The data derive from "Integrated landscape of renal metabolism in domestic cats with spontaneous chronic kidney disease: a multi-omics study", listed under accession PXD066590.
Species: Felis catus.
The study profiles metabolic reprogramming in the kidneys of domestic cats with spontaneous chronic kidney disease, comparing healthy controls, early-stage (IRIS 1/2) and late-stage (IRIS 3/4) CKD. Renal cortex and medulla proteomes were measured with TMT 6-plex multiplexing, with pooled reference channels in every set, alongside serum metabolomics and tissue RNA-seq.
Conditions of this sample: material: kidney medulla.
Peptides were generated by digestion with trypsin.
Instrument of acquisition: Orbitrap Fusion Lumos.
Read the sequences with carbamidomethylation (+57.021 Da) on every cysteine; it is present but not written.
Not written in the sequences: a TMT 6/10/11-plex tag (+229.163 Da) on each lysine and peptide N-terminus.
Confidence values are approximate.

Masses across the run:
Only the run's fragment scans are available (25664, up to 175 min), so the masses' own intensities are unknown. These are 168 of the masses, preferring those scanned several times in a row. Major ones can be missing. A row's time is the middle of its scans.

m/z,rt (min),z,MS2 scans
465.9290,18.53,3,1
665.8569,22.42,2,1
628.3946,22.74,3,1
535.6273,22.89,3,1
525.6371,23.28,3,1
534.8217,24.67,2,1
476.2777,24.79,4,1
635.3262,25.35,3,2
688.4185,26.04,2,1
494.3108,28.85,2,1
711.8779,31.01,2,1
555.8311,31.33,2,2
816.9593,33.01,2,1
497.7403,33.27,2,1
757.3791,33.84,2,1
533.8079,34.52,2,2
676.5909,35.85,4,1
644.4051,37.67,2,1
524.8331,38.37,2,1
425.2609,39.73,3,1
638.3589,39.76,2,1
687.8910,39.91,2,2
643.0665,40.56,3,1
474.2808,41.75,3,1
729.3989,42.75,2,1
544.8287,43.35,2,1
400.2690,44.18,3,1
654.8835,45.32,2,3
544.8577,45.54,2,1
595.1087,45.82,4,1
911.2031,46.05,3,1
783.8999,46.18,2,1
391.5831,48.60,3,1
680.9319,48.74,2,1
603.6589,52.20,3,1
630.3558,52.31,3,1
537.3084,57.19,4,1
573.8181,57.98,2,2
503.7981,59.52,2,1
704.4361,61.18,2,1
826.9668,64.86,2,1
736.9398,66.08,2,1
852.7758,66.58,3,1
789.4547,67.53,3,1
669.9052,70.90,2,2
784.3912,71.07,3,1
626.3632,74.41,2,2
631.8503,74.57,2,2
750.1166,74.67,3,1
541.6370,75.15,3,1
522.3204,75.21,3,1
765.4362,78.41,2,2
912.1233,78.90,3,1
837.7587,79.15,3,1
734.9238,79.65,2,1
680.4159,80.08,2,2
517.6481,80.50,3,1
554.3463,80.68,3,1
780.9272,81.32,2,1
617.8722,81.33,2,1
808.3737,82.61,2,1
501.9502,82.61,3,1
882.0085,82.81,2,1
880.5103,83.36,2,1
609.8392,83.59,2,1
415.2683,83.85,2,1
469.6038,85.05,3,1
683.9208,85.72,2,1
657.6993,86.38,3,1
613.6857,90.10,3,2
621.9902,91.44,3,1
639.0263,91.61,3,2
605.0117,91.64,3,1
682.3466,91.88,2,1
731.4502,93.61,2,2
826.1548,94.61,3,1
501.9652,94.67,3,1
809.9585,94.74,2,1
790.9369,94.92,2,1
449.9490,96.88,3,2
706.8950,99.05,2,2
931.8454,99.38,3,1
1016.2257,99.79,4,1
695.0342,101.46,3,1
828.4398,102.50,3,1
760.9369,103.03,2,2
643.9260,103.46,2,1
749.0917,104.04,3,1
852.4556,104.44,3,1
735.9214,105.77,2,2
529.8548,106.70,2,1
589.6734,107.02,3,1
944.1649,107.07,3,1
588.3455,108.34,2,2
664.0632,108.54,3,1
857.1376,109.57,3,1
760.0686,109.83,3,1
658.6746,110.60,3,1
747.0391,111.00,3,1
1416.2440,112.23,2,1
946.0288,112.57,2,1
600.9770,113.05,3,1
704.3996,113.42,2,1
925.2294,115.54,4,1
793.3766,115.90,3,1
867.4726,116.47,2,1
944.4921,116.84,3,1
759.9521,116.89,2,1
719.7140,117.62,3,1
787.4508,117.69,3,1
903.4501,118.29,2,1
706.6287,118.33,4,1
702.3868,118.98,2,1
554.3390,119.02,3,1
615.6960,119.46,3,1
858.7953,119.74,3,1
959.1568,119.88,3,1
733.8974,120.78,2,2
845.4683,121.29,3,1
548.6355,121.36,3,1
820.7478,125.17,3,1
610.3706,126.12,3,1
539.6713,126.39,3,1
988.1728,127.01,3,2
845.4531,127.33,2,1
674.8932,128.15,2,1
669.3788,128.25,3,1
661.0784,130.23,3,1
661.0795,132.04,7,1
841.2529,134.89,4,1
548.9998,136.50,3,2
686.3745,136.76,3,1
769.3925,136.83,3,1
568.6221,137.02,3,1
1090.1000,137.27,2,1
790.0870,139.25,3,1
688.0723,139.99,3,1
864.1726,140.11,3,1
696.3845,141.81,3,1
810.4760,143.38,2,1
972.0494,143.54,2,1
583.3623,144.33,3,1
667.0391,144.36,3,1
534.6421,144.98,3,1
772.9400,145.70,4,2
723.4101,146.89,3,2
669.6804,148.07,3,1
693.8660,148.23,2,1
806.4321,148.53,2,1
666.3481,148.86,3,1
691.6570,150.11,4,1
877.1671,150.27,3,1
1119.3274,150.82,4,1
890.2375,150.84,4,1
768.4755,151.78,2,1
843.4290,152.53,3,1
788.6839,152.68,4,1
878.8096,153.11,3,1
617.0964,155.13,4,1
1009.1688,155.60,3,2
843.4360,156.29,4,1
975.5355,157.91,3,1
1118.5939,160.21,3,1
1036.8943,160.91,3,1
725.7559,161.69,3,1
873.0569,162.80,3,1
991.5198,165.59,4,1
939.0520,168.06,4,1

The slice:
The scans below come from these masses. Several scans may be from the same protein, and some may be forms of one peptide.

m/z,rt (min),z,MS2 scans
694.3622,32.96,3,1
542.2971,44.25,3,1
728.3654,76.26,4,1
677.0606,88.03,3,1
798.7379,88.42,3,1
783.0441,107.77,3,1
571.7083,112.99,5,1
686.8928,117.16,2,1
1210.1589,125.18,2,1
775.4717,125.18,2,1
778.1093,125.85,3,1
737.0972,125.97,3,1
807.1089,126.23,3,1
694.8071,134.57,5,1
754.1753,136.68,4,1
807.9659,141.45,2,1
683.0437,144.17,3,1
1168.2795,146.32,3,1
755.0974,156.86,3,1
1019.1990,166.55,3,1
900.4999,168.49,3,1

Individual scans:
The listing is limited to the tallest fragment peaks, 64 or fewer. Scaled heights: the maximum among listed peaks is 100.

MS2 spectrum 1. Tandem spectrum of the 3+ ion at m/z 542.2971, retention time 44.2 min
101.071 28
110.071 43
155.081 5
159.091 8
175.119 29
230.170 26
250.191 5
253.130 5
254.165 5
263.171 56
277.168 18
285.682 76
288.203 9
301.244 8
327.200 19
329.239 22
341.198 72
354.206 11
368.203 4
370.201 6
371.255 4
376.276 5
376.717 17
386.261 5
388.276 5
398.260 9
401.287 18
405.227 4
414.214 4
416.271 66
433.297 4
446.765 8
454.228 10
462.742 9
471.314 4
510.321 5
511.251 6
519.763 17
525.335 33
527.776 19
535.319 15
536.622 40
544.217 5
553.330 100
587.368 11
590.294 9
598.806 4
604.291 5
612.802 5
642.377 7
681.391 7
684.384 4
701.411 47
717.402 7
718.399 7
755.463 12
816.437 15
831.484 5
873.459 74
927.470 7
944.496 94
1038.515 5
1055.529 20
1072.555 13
Fragment ions: y_1 (175.119), y_2 (288.203), y_3 (401.287), y_4 (587.368), y_5 (701.411), y_6 (816.437), y_7 (873.459), y_8 (944.496), y_9 (1072.555), b_1 (329.239), b_2 (416.271), b_3 (553.330), b_3^2 (277.168), b_4 (681.391), b_4^2 (341.198), b_5^2 (376.717), b_6^2 (405.227), b_7^2 (462.742), b_8 (1038.515), b_8^2 (519.763), b_9^2 (612.802), y_5-17 (684.384), y_8-17 (927.470), y_9-17 (1055.529), y_9-18^2 (527.776), b_2-18 (398.260), b_3-18 (535.319), b_5-17^2 (368.203), b_7-17^2 (454.228), b_8-17^2 (511.251), b_9-17^2 (604.291), a_1 (301.244), a_2 (388.276), a_3 (525.335), precursor-17^3 (536.622), int NWL (414.214), imm. Q (101.071), imm. H (110.071), imm. W (159.091), whole tag (230.170)
Shortlist:
#1 VSHQAGDNWLIR | confident

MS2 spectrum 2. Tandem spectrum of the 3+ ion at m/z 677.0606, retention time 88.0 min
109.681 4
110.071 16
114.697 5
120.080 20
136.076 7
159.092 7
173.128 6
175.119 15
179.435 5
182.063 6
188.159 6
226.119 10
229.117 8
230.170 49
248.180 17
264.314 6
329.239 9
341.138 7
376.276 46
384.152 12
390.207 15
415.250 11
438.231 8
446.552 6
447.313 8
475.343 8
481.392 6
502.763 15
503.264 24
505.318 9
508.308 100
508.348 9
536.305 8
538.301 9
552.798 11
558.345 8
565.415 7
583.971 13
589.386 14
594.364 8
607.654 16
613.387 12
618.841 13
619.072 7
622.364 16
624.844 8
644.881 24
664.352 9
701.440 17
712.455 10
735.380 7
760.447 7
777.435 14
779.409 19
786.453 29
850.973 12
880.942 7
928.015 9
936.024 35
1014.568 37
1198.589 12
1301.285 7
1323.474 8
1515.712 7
Fragment ions: nothing assigned
Shortlist: unidentified

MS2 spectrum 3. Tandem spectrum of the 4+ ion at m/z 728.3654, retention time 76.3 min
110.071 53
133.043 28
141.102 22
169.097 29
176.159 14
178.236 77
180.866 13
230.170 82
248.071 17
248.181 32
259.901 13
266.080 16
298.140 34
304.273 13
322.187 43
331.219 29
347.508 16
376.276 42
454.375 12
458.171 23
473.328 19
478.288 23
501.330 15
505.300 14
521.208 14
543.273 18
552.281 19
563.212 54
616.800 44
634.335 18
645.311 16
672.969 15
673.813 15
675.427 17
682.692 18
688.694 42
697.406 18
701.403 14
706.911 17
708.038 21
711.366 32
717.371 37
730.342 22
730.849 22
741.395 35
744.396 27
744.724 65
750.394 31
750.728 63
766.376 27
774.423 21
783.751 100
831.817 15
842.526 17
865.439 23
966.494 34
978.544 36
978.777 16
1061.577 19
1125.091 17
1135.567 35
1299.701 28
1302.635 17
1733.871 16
Fragment ions: y_2 (266.080), y_5 (563.212), y_11^2 (717.371), b_2 (478.288), b_4 (766.376), b_5 (865.439), b_6 (966.494), b_7^2 (552.281), b_8^2 (616.800), b_9^2 (645.311), b_16^2 (1125.091), b_16^3 (750.394), y_2-18 (248.071), b_7-18^2 (543.273), b_11-18^2 (730.342), b_11-17^2 (730.849), int PAE (298.140), int PAEC (458.171), imm. H (110.071), imm. C(cam) (133.043), whole tag (230.170), b_16^3+i (750.728)
Shortlist:
#1 FTCQVTHEGSTVEKSVVPAECS | confident

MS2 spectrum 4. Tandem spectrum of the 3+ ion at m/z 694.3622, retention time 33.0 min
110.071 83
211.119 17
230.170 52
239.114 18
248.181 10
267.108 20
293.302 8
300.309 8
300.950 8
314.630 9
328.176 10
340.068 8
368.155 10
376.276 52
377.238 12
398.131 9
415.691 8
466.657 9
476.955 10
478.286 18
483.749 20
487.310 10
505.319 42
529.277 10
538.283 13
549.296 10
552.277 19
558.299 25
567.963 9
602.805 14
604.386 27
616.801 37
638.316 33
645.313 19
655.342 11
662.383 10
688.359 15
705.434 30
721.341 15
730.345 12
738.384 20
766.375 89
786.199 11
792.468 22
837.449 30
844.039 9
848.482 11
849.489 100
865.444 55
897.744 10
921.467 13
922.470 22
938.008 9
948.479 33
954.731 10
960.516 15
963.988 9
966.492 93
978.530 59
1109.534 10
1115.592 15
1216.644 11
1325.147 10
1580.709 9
Against scan 3, this peptide measures about 829.37 Da lighter. The peaks in common include scan 3's b_2, b_4, b_5, b_6, b_7^2, b_8^2 and b_9^2.
Fragment ions: y_1 (376.276), y_2 (505.319), y_3 (604.386), y_4 (705.434), y_5 (792.468), y_6 (849.489), y_7 (978.530), y_8 (1115.592), y_8^2 (558.299), y_9 (1216.644), b_1 (377.238), b_2 (478.286), b_3 (638.316), b_4 (766.375), b_5 (865.444), b_6 (966.492), b_7^2 (552.277), b_8^2 (616.801), b_9^2 (645.313), y_2-18 (487.310), y_7-18 (960.516), y_8-18^2 (549.296), b_6-18 (948.479), b_11-18^2 (730.345), a_4 (738.384), a_5 (837.449), precursor-18^3 (688.359), int TH-28 (211.119), int TH (239.114), int HE (267.108), int THE (368.155), imm. H (110.071), whole tag (230.170)
Shortlist:
#1 FTCQVTHEGSTVEK | confident

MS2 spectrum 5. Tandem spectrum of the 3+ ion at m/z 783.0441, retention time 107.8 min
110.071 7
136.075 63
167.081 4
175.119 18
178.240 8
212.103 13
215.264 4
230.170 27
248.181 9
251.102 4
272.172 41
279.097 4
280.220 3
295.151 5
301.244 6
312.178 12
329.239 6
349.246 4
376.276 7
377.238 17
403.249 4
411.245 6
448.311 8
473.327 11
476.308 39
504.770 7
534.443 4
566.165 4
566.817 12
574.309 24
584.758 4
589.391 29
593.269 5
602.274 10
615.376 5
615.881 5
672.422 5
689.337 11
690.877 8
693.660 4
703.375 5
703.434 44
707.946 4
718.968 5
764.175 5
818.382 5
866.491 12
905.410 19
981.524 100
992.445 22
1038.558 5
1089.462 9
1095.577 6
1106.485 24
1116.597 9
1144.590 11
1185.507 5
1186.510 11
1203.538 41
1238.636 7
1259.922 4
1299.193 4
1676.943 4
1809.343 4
Fragment ions: y_1 (175.119), y_2 (312.178), y_3 (411.245), y_4 (574.309), y_5 (689.337), y_6 (818.382), y_7 (905.410), y_8 (992.445), y_9 (1106.485), y_10 (1203.538), y_10^2 (602.274), b_1 (377.238), b_2 (476.308), b_3 (589.391), b_4 (703.434), b_5 (866.491), b_6 (981.524), b_7 (1144.590), y_2-17 (295.151), y_9-17 (1089.462), y_10-17 (1186.510), y_10-18^2 (593.269), a_1 (349.246), a_2 (448.311), a_7 (1116.597), int PN (212.103), int YD-28 (251.102), int YD (279.097), imm. H (110.071), imm. Y (136.075), whole tag (230.170)
Shortlist:
#1 FVINYDYPNSSEDYVHR | confident

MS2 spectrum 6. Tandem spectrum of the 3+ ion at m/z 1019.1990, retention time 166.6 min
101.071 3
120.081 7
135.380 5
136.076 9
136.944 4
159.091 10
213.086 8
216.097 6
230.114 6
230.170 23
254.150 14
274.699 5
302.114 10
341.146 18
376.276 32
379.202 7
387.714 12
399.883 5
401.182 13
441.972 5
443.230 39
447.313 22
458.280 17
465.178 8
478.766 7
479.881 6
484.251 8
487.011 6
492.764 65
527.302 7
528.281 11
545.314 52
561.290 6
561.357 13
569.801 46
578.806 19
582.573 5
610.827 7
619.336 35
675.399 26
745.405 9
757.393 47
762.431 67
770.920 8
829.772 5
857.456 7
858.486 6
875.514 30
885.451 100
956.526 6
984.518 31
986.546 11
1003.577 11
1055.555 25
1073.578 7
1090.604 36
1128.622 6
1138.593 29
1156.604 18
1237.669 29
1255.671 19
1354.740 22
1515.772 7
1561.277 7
Fragment ions: y_1 (376.276), y_2 (447.313), y_3 (561.357), y_4 (675.399), y_5 (762.431), y_6 (875.514), y_7 (1003.577), y_8 (1090.604), y_9 (1237.669), y_9^2 (619.336), y_11 (1515.772), b_2 (458.280), b_3 (545.314), b_5 (757.393), b_6 (885.451), b_7 (984.518), b_8 (1055.555), b_9 (1156.604), b_10 (1255.671), b_11 (1354.740), y_5-17 (745.405), y_6-17 (858.486), y_7-17 (986.546), y_8-17 (1073.578), y_9-17^2 (610.827), b_3-18 (527.302), b_9-18 (1138.593), a_6 (857.456), a_7 (956.526), int PD (213.086), int SQ (216.097), int WD (302.114), int PDQ (341.146), int VWD (401.182), int WDY (465.178), imm. Q (101.071), imm. F (120.081), imm. Y (136.076), imm. W (159.091), whole tag (230.170)
Shortlist:
#1 EVSPDQVATVVWDYFSQLSNNAK | confident

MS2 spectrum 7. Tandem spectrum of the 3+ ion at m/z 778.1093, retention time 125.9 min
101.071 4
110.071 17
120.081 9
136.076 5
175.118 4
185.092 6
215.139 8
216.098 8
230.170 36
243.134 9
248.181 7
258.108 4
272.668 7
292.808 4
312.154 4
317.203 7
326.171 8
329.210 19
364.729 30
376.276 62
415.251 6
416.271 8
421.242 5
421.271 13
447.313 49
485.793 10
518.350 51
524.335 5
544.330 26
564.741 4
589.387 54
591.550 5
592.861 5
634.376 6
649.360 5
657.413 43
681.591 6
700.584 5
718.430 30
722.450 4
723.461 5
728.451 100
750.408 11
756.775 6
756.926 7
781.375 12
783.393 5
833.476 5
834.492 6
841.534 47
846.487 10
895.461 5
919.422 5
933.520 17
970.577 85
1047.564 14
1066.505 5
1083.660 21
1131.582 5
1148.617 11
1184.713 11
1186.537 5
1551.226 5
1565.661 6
Fragment ions: y_1 (376.276), y_2 (447.313), y_3 (518.350), y_4 (589.387), y_5 (718.430), y_6 (846.487), y_7 (933.520), y_8 (1047.564), y_9 (1148.617), b_1 (317.203), b_2 (416.271), b_3 (544.330), b_4 (657.413), b_5 (728.451), b_6 (841.534), b_7 (970.577), b_8 (1083.660), b_9 (1184.713), y_9-17 (1131.582), int IT (215.139), int TN (216.098), int IE (243.134), int QE (258.108), imm. Q (101.071), whole tag (230.170)
Shortlist:
#1 SVQLAIEITTNSQEAAAK | confident

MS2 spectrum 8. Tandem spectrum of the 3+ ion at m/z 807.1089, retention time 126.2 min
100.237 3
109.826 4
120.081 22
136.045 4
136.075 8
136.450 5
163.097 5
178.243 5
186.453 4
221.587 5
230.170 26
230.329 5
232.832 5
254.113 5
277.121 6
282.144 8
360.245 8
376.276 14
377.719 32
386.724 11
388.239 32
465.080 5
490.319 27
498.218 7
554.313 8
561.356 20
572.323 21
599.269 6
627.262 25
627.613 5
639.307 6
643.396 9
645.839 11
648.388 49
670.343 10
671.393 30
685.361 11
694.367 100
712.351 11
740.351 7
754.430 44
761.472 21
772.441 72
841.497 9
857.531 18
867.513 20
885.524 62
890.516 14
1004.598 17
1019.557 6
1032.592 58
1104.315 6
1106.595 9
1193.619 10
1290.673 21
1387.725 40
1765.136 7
Fragment ions: y_1 (376.276), y_2 (490.319), y_3 (561.356), y_4 (648.388), y_5 (761.472), y_6 (890.516), y_7 (1019.557), y_8 (1106.595), y_9 (1193.619), y_10 (1290.673), y_10^2 (645.839), y_11 (1387.725), y_11^2 (694.367), b_2 (388.239), b_4 (572.323), b_5 (671.393), b_6 (772.441), b_7 (885.524), b_8 (1032.592), y_11-18^2 (685.361), b_4-18 (554.313), b_6-18 (754.430), b_7-18 (867.513), a_2 (360.245), a_5 (643.396), a_7 (857.531), a_8 (1004.598), int PPS (282.144), int PPSSE (498.218), int PPSSEE (627.262), imm. F (120.081), whole tag (230.170)
Shortlist:
#1 SAPSVTLFPPSSEELSANK | confident

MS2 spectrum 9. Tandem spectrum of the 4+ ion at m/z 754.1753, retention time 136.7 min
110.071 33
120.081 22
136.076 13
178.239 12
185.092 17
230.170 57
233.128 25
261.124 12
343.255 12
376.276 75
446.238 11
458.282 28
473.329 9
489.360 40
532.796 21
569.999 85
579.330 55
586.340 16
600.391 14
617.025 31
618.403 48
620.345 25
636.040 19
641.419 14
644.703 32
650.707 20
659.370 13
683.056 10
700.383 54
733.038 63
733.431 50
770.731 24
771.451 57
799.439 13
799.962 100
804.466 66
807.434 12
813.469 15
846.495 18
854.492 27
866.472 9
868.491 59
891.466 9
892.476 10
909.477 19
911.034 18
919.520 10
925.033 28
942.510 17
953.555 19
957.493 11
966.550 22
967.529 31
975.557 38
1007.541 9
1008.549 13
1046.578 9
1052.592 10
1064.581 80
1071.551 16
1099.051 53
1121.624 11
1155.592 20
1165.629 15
Fragment ions: y_1 (376.276), y_2 (489.360), y_3 (618.403), y_4 (733.431), y_5 (804.466), y_6 (967.529), y_7 (1064.581), y_7^2 (532.796), y_8 (1165.629), b_1 (343.255), b_2 (458.282), b_3 (586.340), b_4 (700.383), b_5 (813.469), b_6 (942.510), b_7 (1071.551), b_9^2 (771.451), b_10^2 (799.962), b_11^2 (868.491), b_11^3 (579.330), b_12^2 (925.033), b_12^3 (617.025), b_13^2 (975.557), b_13^3 (650.707), b_14^3 (683.056), b_17^3 (799.439), y_3-18 (600.391), y_7-18 (1046.578), b_13-18^2 (966.550), int PY-28 (233.128), int PY (261.124), imm. H (110.071), imm. Y (136.076), whole tag (230.170)
Shortlist:
#1 IDQNIEELKGHLTPYADELK | confident

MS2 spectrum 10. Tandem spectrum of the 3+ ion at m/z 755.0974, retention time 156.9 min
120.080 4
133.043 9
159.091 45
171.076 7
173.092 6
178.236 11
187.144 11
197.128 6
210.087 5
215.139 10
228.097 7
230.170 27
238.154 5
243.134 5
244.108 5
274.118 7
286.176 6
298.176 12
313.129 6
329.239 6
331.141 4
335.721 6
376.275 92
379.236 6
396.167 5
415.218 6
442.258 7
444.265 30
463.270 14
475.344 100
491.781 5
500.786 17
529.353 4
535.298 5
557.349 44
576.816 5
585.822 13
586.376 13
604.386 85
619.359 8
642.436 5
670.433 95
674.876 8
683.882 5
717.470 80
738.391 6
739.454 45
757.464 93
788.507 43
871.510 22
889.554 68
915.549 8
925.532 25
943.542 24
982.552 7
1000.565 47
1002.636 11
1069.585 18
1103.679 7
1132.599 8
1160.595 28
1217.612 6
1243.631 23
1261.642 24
Fragment ions: y_1 (376.275), y_2 (475.344), y_3 (604.386), y_4 (717.470), y_5 (788.507), y_6 (889.554), y_7 (1002.636), y_8 (1103.679), b_1 (329.239), b_2 (444.265), b_3 (557.349), b_4 (670.433), b_5 (757.464), b_6 (943.542), b_7 (1000.565), b_8 (1160.595), b_9 (1261.642), y_3-18 (586.376), b_5-18 (739.454), b_6-18 (925.532), b_7-18 (982.552), b_9-18 (1243.631), a_3 (529.353), a_4 (642.436), a_6 (915.549), a_8 (1132.599), int TA (173.092), int TI-28 (187.144), int TI-18 (197.128), int TI (215.139), int LE (243.134), int WG (244.108), int SW (274.118), int ITA (286.176), int SWG-18 (313.129), int SWG (331.141), int TALE (415.218), imm. C(cam) (133.043), imm. W (159.091), whole tag (230.170)
Shortlist:
#1 VDIISWGCTITALEVK | confident

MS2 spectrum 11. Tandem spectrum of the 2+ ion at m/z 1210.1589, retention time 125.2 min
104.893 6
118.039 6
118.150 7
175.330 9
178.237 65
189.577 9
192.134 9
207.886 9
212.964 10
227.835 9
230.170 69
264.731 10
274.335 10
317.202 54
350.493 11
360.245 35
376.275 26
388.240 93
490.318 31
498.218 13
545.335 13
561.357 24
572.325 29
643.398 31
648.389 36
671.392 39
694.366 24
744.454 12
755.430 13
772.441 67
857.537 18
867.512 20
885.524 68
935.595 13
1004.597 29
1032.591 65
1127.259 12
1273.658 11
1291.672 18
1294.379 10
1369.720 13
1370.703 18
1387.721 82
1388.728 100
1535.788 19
Same neutral mass as scan 8, at another charge. Shared peaks include scan 8's b_7, b_8, y_1, y_2, y_3, y_4, y_11 and y_11^2.
Fragment ions: y_1 (376.275), y_2 (490.318), y_3 (561.357), y_4 (648.389), y_11 (1387.721), y_11^2 (694.366), b_1 (317.202), b_2 (388.240), b_4 (572.325), b_5 (671.392), b_6 (772.441), b_7 (885.524), b_8 (1032.591), y_10-17 (1273.658), y_11-18 (1369.720), y_11-17 (1370.703), b_7-18 (867.512), a_2 (360.245), a_5 (643.398), a_8 (1004.597), int PPSSE (498.218), whole tag (230.170), y_11+i (1388.728)
Shortlist:
#1 SAPSVTLFPPSSEELSANK | confident

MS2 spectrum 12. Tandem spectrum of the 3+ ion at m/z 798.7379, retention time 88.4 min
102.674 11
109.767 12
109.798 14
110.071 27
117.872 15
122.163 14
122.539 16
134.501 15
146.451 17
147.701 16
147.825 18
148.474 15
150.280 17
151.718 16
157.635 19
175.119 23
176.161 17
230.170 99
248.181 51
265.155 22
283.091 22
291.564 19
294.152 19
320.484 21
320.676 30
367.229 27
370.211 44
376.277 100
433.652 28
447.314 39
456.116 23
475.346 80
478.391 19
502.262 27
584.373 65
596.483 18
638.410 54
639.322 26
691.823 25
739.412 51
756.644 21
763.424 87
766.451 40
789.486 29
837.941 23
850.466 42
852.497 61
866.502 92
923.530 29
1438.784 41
Fragment ions: y_1 (376.277), y_2 (475.346), y_3 (638.410), y_5 (866.502), b_1 (367.229), b_3^2 (320.676), b_4 (739.412), b_4^2 (370.211), b_5 (852.497), b_6 (923.530), b_10-17^2 (691.823), imm. H (110.071), whole tag (230.170)
Shortlist:
#1 HLCVLASNCDEPMYVK | confident

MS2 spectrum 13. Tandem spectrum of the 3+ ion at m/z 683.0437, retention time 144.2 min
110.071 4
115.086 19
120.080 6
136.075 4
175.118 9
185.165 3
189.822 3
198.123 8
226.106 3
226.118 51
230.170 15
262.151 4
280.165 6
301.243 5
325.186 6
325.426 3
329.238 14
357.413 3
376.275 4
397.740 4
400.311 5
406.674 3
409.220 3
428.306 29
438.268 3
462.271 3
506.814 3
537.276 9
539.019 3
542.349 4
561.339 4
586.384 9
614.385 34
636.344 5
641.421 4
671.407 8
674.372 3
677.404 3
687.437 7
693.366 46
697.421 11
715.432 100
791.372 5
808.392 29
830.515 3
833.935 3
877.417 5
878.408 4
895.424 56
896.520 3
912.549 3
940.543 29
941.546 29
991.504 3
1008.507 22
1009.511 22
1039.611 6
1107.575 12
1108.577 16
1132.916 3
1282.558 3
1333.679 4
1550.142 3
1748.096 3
Fragment ions: y_1 (175.118), y_2 (262.151), y_3 (409.220), y_4 (537.276), y_5 (636.344), y_6 (693.366), y_7 (808.392), y_8 (895.424), y_9 (1008.507), y_10 (1107.575), b_1 (329.238), b_2 (428.306), b_3 (614.385), b_4 (715.432), b_6 (940.543), b_7 (1039.611), y_7-17 (791.372), y_8-18 (877.417), b_4-18 (697.421), a_1 (301.243), a_2 (400.311), a_4 (687.437), a_6 (912.549), int PQ-28 (198.123), int PQ (226.118), int PQV (325.186), int PQVL (438.268), imm. F (120.080), whole tag (230.170), b_6+i (941.546), y_9+i (1009.511)
Shortlist:
#1 VVWTPQVLSN[Deamidated]GVQFSR | confident

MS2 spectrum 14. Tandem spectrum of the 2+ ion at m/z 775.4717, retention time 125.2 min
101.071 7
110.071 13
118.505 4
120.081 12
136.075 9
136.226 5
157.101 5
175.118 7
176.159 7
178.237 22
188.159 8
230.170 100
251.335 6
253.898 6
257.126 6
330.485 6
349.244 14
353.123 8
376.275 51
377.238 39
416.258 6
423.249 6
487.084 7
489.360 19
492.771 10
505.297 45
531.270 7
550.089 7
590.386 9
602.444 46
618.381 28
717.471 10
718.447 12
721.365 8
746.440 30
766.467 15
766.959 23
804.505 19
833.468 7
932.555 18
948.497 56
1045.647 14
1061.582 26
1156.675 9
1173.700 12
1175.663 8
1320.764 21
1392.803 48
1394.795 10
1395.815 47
Fragment ions: y_1 (376.275), y_2 (489.360), y_3 (602.444), y_4 (717.471), y_5 (804.505), y_6 (932.555), y_7 (1045.647), y_8 (1173.700), b_1 (377.238), b_2 (505.297), b_3 (618.381), b_4 (746.440), b_5 (833.468), b_6 (948.497), b_7 (1061.582), a_1 (349.244), a_3 (590.386), a_4 (718.447), precursor-18^2 (766.467), precursor-17^2 (766.959), imm. Q (101.071), imm. F (120.081), whole tag (230.170)
Shortlist:
#1 FQLQSDLLK | confident

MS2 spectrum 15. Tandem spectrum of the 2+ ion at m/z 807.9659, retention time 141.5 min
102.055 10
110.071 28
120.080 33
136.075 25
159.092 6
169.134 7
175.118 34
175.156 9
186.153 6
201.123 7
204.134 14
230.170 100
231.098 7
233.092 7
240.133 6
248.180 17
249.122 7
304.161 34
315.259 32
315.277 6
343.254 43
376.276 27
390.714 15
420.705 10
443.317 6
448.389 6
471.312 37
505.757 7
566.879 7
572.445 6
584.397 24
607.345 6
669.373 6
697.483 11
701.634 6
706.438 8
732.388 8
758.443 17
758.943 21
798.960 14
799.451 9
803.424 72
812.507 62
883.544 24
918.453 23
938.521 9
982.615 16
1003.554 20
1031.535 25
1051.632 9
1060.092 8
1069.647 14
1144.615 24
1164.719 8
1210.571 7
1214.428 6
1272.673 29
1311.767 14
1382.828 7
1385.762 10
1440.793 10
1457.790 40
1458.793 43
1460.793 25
Fragment ions: y_1 (175.118), y_2 (304.161), y_6 (732.388), y_7 (803.424), y_8 (918.453), y_9 (1031.535), y_10 (1144.615), y_11 (1272.673), b_1 (343.254), b_2 (471.312), b_3 (584.397), b_4 (697.483), b_5 (812.507), b_6 (883.544), b_7 (982.615), b_8 (1069.647), b_10 (1311.767), b_8-18 (1051.632), b_9-18 (1164.719), a_1 (315.259), a_2 (443.317), precursor-18^2 (798.960), precursor-17^2 (799.451), int SL (201.123), imm. E (102.055), whole tag (230.170)
Shortlist:
#1 LQILDAVSLEER | confident

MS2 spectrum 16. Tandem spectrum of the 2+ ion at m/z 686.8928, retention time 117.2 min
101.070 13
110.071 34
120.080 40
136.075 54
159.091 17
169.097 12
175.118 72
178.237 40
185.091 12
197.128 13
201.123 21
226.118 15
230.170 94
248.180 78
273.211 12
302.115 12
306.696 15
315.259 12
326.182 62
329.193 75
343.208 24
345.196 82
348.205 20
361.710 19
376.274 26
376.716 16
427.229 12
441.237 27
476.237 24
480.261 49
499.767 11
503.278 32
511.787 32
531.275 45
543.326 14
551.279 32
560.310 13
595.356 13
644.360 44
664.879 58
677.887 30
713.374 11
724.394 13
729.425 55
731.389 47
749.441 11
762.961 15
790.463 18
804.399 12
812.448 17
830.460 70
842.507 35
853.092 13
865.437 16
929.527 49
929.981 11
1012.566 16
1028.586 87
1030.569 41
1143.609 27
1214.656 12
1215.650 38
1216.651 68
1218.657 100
Fragment ions: y_1 (175.118), y_3 (343.208), y_5 (543.326), y_7 (729.425), y_8 (842.507), y_9 (1028.586), b_1 (345.196), b_2 (531.275), b_3 (644.360), b_4 (731.389), b_5 (830.460), b_6 (929.527), b_7 (1030.569), y_3-17 (326.182), y_4-17 (427.229), b_4-18 (713.374), b_5-18 (812.448), b_7-18 (1012.566), a_2 (503.278), precursor-18^2 (677.887), int PA (169.097), int IS (201.123), imm. W (159.091), whole tag (230.170)
Shortlist:
#1 DWISVVTPAR | confident

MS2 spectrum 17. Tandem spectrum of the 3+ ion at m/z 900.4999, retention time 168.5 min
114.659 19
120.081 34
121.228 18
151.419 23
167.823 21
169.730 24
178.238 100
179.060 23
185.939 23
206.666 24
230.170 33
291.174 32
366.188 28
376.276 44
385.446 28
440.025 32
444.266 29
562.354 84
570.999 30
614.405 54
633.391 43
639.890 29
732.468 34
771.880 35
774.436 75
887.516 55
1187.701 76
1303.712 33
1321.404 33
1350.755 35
Fragment ions: y_1 (376.276), y_2 (562.354), y_3 (633.391), y_4 (732.468), y_9 (1187.701), y_10 (1350.755), b_4 (614.405), b_5 (774.436), b_6 (887.516), imm. F (120.081), whole tag (230.170)
Shortlist:
#1 ATLVCLISDFYPSGLTVAWK | fairly confident

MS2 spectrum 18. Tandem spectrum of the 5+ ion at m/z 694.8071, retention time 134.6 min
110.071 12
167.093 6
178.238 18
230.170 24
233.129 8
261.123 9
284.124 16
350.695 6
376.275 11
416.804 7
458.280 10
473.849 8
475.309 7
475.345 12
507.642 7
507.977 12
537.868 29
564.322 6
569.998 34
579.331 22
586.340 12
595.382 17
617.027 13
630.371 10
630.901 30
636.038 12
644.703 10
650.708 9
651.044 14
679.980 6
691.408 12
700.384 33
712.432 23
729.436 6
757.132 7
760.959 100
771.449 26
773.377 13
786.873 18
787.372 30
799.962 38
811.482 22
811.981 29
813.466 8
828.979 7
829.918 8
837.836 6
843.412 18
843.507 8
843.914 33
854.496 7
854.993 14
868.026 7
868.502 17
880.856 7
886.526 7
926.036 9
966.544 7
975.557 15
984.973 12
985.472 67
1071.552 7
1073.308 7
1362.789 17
Relative to scan 9, the neutral mass is about 456.33 Da heavier. Shared peaks include scan 9's b_7, b_9^2, b_10^2, b_11^3, b_12^3, b_13^2, b_13^3 and y_1. Moved by the same mass, divided by the ion's charge: scan 9's y_7^2 to 760.959 (y_9^2 here).
Fragment ions: y_1 (376.275), y_2 (475.345), y_3^2 (416.804), y_5^2 (537.868), y_6^2 (595.382), y_7^2 (630.901), y_8^2 (712.432), y_9^2 (760.959), y_9^3 (507.642), y_10^2 (811.482), y_11^2 (868.026), y_16^3 (843.507), y_17^3 (886.526), b_2 (458.280), b_3 (586.340), b_4 (700.384), b_5 (813.466), b_7 (1071.552), b_9^2 (771.449), b_10^2 (799.962), b_11^3 (579.331), b_12^3 (617.027), b_13^2 (975.557), b_13^3 (650.708), b_13-18^2 (966.544), precursor-17^5 (691.408), int PY-28 (233.129), int PY (261.123), int EELK (729.436), imm. H (110.071), whole tag (230.170), y_9^3+i (507.977), b_13^3+i (651.044), y_10^2+i (811.981)
Shortlist:
#1 IDQNIEELKGHLTPYADELKVK | confident

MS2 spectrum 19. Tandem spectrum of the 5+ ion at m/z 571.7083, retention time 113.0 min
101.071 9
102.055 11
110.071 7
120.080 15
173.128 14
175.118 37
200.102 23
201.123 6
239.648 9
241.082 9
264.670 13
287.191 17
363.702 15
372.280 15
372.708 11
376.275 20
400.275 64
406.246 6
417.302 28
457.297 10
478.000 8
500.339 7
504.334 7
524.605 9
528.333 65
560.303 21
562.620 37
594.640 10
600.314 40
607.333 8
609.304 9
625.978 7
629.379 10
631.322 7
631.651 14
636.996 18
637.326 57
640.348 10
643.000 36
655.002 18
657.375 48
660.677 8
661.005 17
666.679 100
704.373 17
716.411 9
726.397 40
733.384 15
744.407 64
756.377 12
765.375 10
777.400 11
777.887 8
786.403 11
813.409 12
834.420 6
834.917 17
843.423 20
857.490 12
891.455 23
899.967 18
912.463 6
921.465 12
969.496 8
Fragment ions: y_1 (175.118), y_3^2 (239.648), y_4 (607.333), y_8^2 (560.303), y_12^2 (786.403), y_12^3 (524.605), y_13^2 (843.423), y_13^3 (562.620), y_14^2 (899.967), y_14^3 (600.314), y_15^3 (643.000), y_16^3 (666.679), y_17^3 (704.373), y_18^3 (733.384), b_1 (287.191), b_2 (400.275), b_3 (528.333), b_4 (657.375), b_5 (744.407), b_6 (857.490), y_9-17^2 (609.304), y_12-18^2 (777.400), y_12-17^2 (777.887), y_13-18^2 (834.420), y_13-17^2 (834.917), y_14-17^2 (891.455), b_4-17 (640.348), b_5-18 (726.397), a_2 (372.280), a_3 (500.339), a_4 (629.379), a_5 (716.411), int SL-28 (173.128), int AQ (200.102), int SL (201.123), imm. Q (101.071), imm. E (102.055), imm. H (110.071), imm. F (120.080)
Shortlist:
#1 GLQESLAQLNSHLDRQVEEFRR | confident

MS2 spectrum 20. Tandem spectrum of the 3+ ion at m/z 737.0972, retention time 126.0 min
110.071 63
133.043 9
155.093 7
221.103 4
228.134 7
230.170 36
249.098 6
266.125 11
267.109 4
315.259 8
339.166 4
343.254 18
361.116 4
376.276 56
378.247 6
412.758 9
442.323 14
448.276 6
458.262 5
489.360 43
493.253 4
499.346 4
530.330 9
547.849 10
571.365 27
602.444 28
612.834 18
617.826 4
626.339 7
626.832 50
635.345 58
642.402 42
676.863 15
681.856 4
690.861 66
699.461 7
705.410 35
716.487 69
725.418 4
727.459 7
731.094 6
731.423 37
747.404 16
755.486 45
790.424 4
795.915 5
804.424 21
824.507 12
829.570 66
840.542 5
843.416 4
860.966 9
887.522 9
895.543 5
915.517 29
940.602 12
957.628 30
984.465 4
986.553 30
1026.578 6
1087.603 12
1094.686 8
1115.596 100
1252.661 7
Fragment ions: y_1 (376.276), y_2 (489.360), y_3 (602.444), y_4 (716.487), y_5 (829.570), y_6 (957.628), y_7 (1094.686), y_7^2 (547.849), b_1 (343.254), b_2 (442.323), b_3 (571.365), b_4 (642.402), b_5 (755.486), b_6 (915.517), b_7 (986.553), b_8 (1115.596), b_9 (1252.661), b_9^2 (626.832), b_10^2 (690.861), b_11^2 (747.404), b_12^2 (804.424), b_13^2 (860.966), y_4-17 (699.461), y_6-17 (940.602), b_9-18^2 (617.826), b_10-18^2 (681.856), b_12-17^2 (795.915), a_1 (315.259), a_6 (887.522), a_8 (1087.603), precursor-18^3 (731.094), precursor-17^3 (731.423), int IN (228.134), int EH-18 (249.098), int HQ (266.125), int EH (267.109), int CAE (361.116), int HQIN (493.253), imm. H (110.071), imm. C(cam) (133.043), whole tag (230.170)
Shortlist:
#1 LVEALCAEHQINLIK | confident

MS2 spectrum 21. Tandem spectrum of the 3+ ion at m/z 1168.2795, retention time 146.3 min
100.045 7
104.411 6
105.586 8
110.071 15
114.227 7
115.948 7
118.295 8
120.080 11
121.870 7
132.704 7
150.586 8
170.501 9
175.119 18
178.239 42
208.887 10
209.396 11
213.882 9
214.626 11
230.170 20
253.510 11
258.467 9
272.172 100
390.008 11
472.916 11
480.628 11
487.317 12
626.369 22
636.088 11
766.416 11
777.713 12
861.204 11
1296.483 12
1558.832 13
Fragment ions: nothing assigned
Shortlist: unidentified

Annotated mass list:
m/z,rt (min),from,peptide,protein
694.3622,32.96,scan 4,FTCQVTHEGSTVEK,Ig-like domain-containing protein (A0ABI7XRN6)
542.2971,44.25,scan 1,VSHQAGDNWLIR,MVP
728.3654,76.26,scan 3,FTCQVTHEGSTVEKSVVPAECS,a variant or close relative of Ig-like domain-containing protein (A0ABI7XRN6)
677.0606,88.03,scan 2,not assigned,-
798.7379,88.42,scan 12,HLCVLASNCDEPMYVK,RPS12
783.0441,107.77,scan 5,FVINYDYPNSSEDYVHR,DDX17
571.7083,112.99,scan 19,GLQESLAQLNSHLDRQVEEFRR,APOA4
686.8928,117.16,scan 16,DWISVVTPAR,UMOD
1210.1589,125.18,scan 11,SAPSVTLFPPSSEELSANK,a variant or close relative of Ig-like domain-containing protein (A0ABI7XRN6)
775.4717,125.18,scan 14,FQLQSDLLK,GALM
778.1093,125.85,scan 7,SVQLAIEITTNSQEAAAK,MVP
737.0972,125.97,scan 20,LVEALCAEHQINLIK,RPS12
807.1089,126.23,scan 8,SAPSVTLFPPSSEELSANK,a variant or close relative of Ig-like domain-containing protein (A0ABI7XRN6)
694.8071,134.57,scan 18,IDQNIEELKGHLTPYADELKVK,APOA4
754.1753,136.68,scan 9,IDQNIEELKGHLTPYADELK,APOA4
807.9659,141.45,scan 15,LQILDAVSLEER,LONP2
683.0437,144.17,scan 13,VVWTPQVLSN[Deamidated]GVQFSR,GALM
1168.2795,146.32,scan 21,not assigned,-
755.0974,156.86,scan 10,VDIISWGCTITALEVK,GALM
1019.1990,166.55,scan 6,EVSPDQVATVVWDYFSQLSNNAK,APOA4
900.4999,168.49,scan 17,ATLVCLISDFYPSGLTVAWK,Ig-like domain-containing protein (A0ABI7XRN6)

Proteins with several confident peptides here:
- Scans 1 and 7: 2 peptides of Major vault protein (MVP, A0ABI7ZBV4). These scans cover residues 349-360 and 657-674 of its 890 residues.
- Scans 3, 4, 8, 11 and 17: 4 peptides of Ig-like domain-containing protein (A0ABI7XRN6) or of its close relatives.
- Scans 6, 9, 18 and 19: 4 peptides of Apolipoprotein A-IV (APOA4, M3W955). These scans cover residues 21-43, 190-211 and 284-305 of its 382 residues.
- Scans 10, 13 and 14: 3 peptides of Aldose 1-epimerase (GALM, A0ABI7YSR3). These scans cover residues 22-46 and 116-131 of its 392 residues.
- Scans 12 and 20: 2 peptides of 40S ribosomal protein S12 (RPS12, A0ABI7X6L4). These scans cover residues 53-83 of its 137 residues.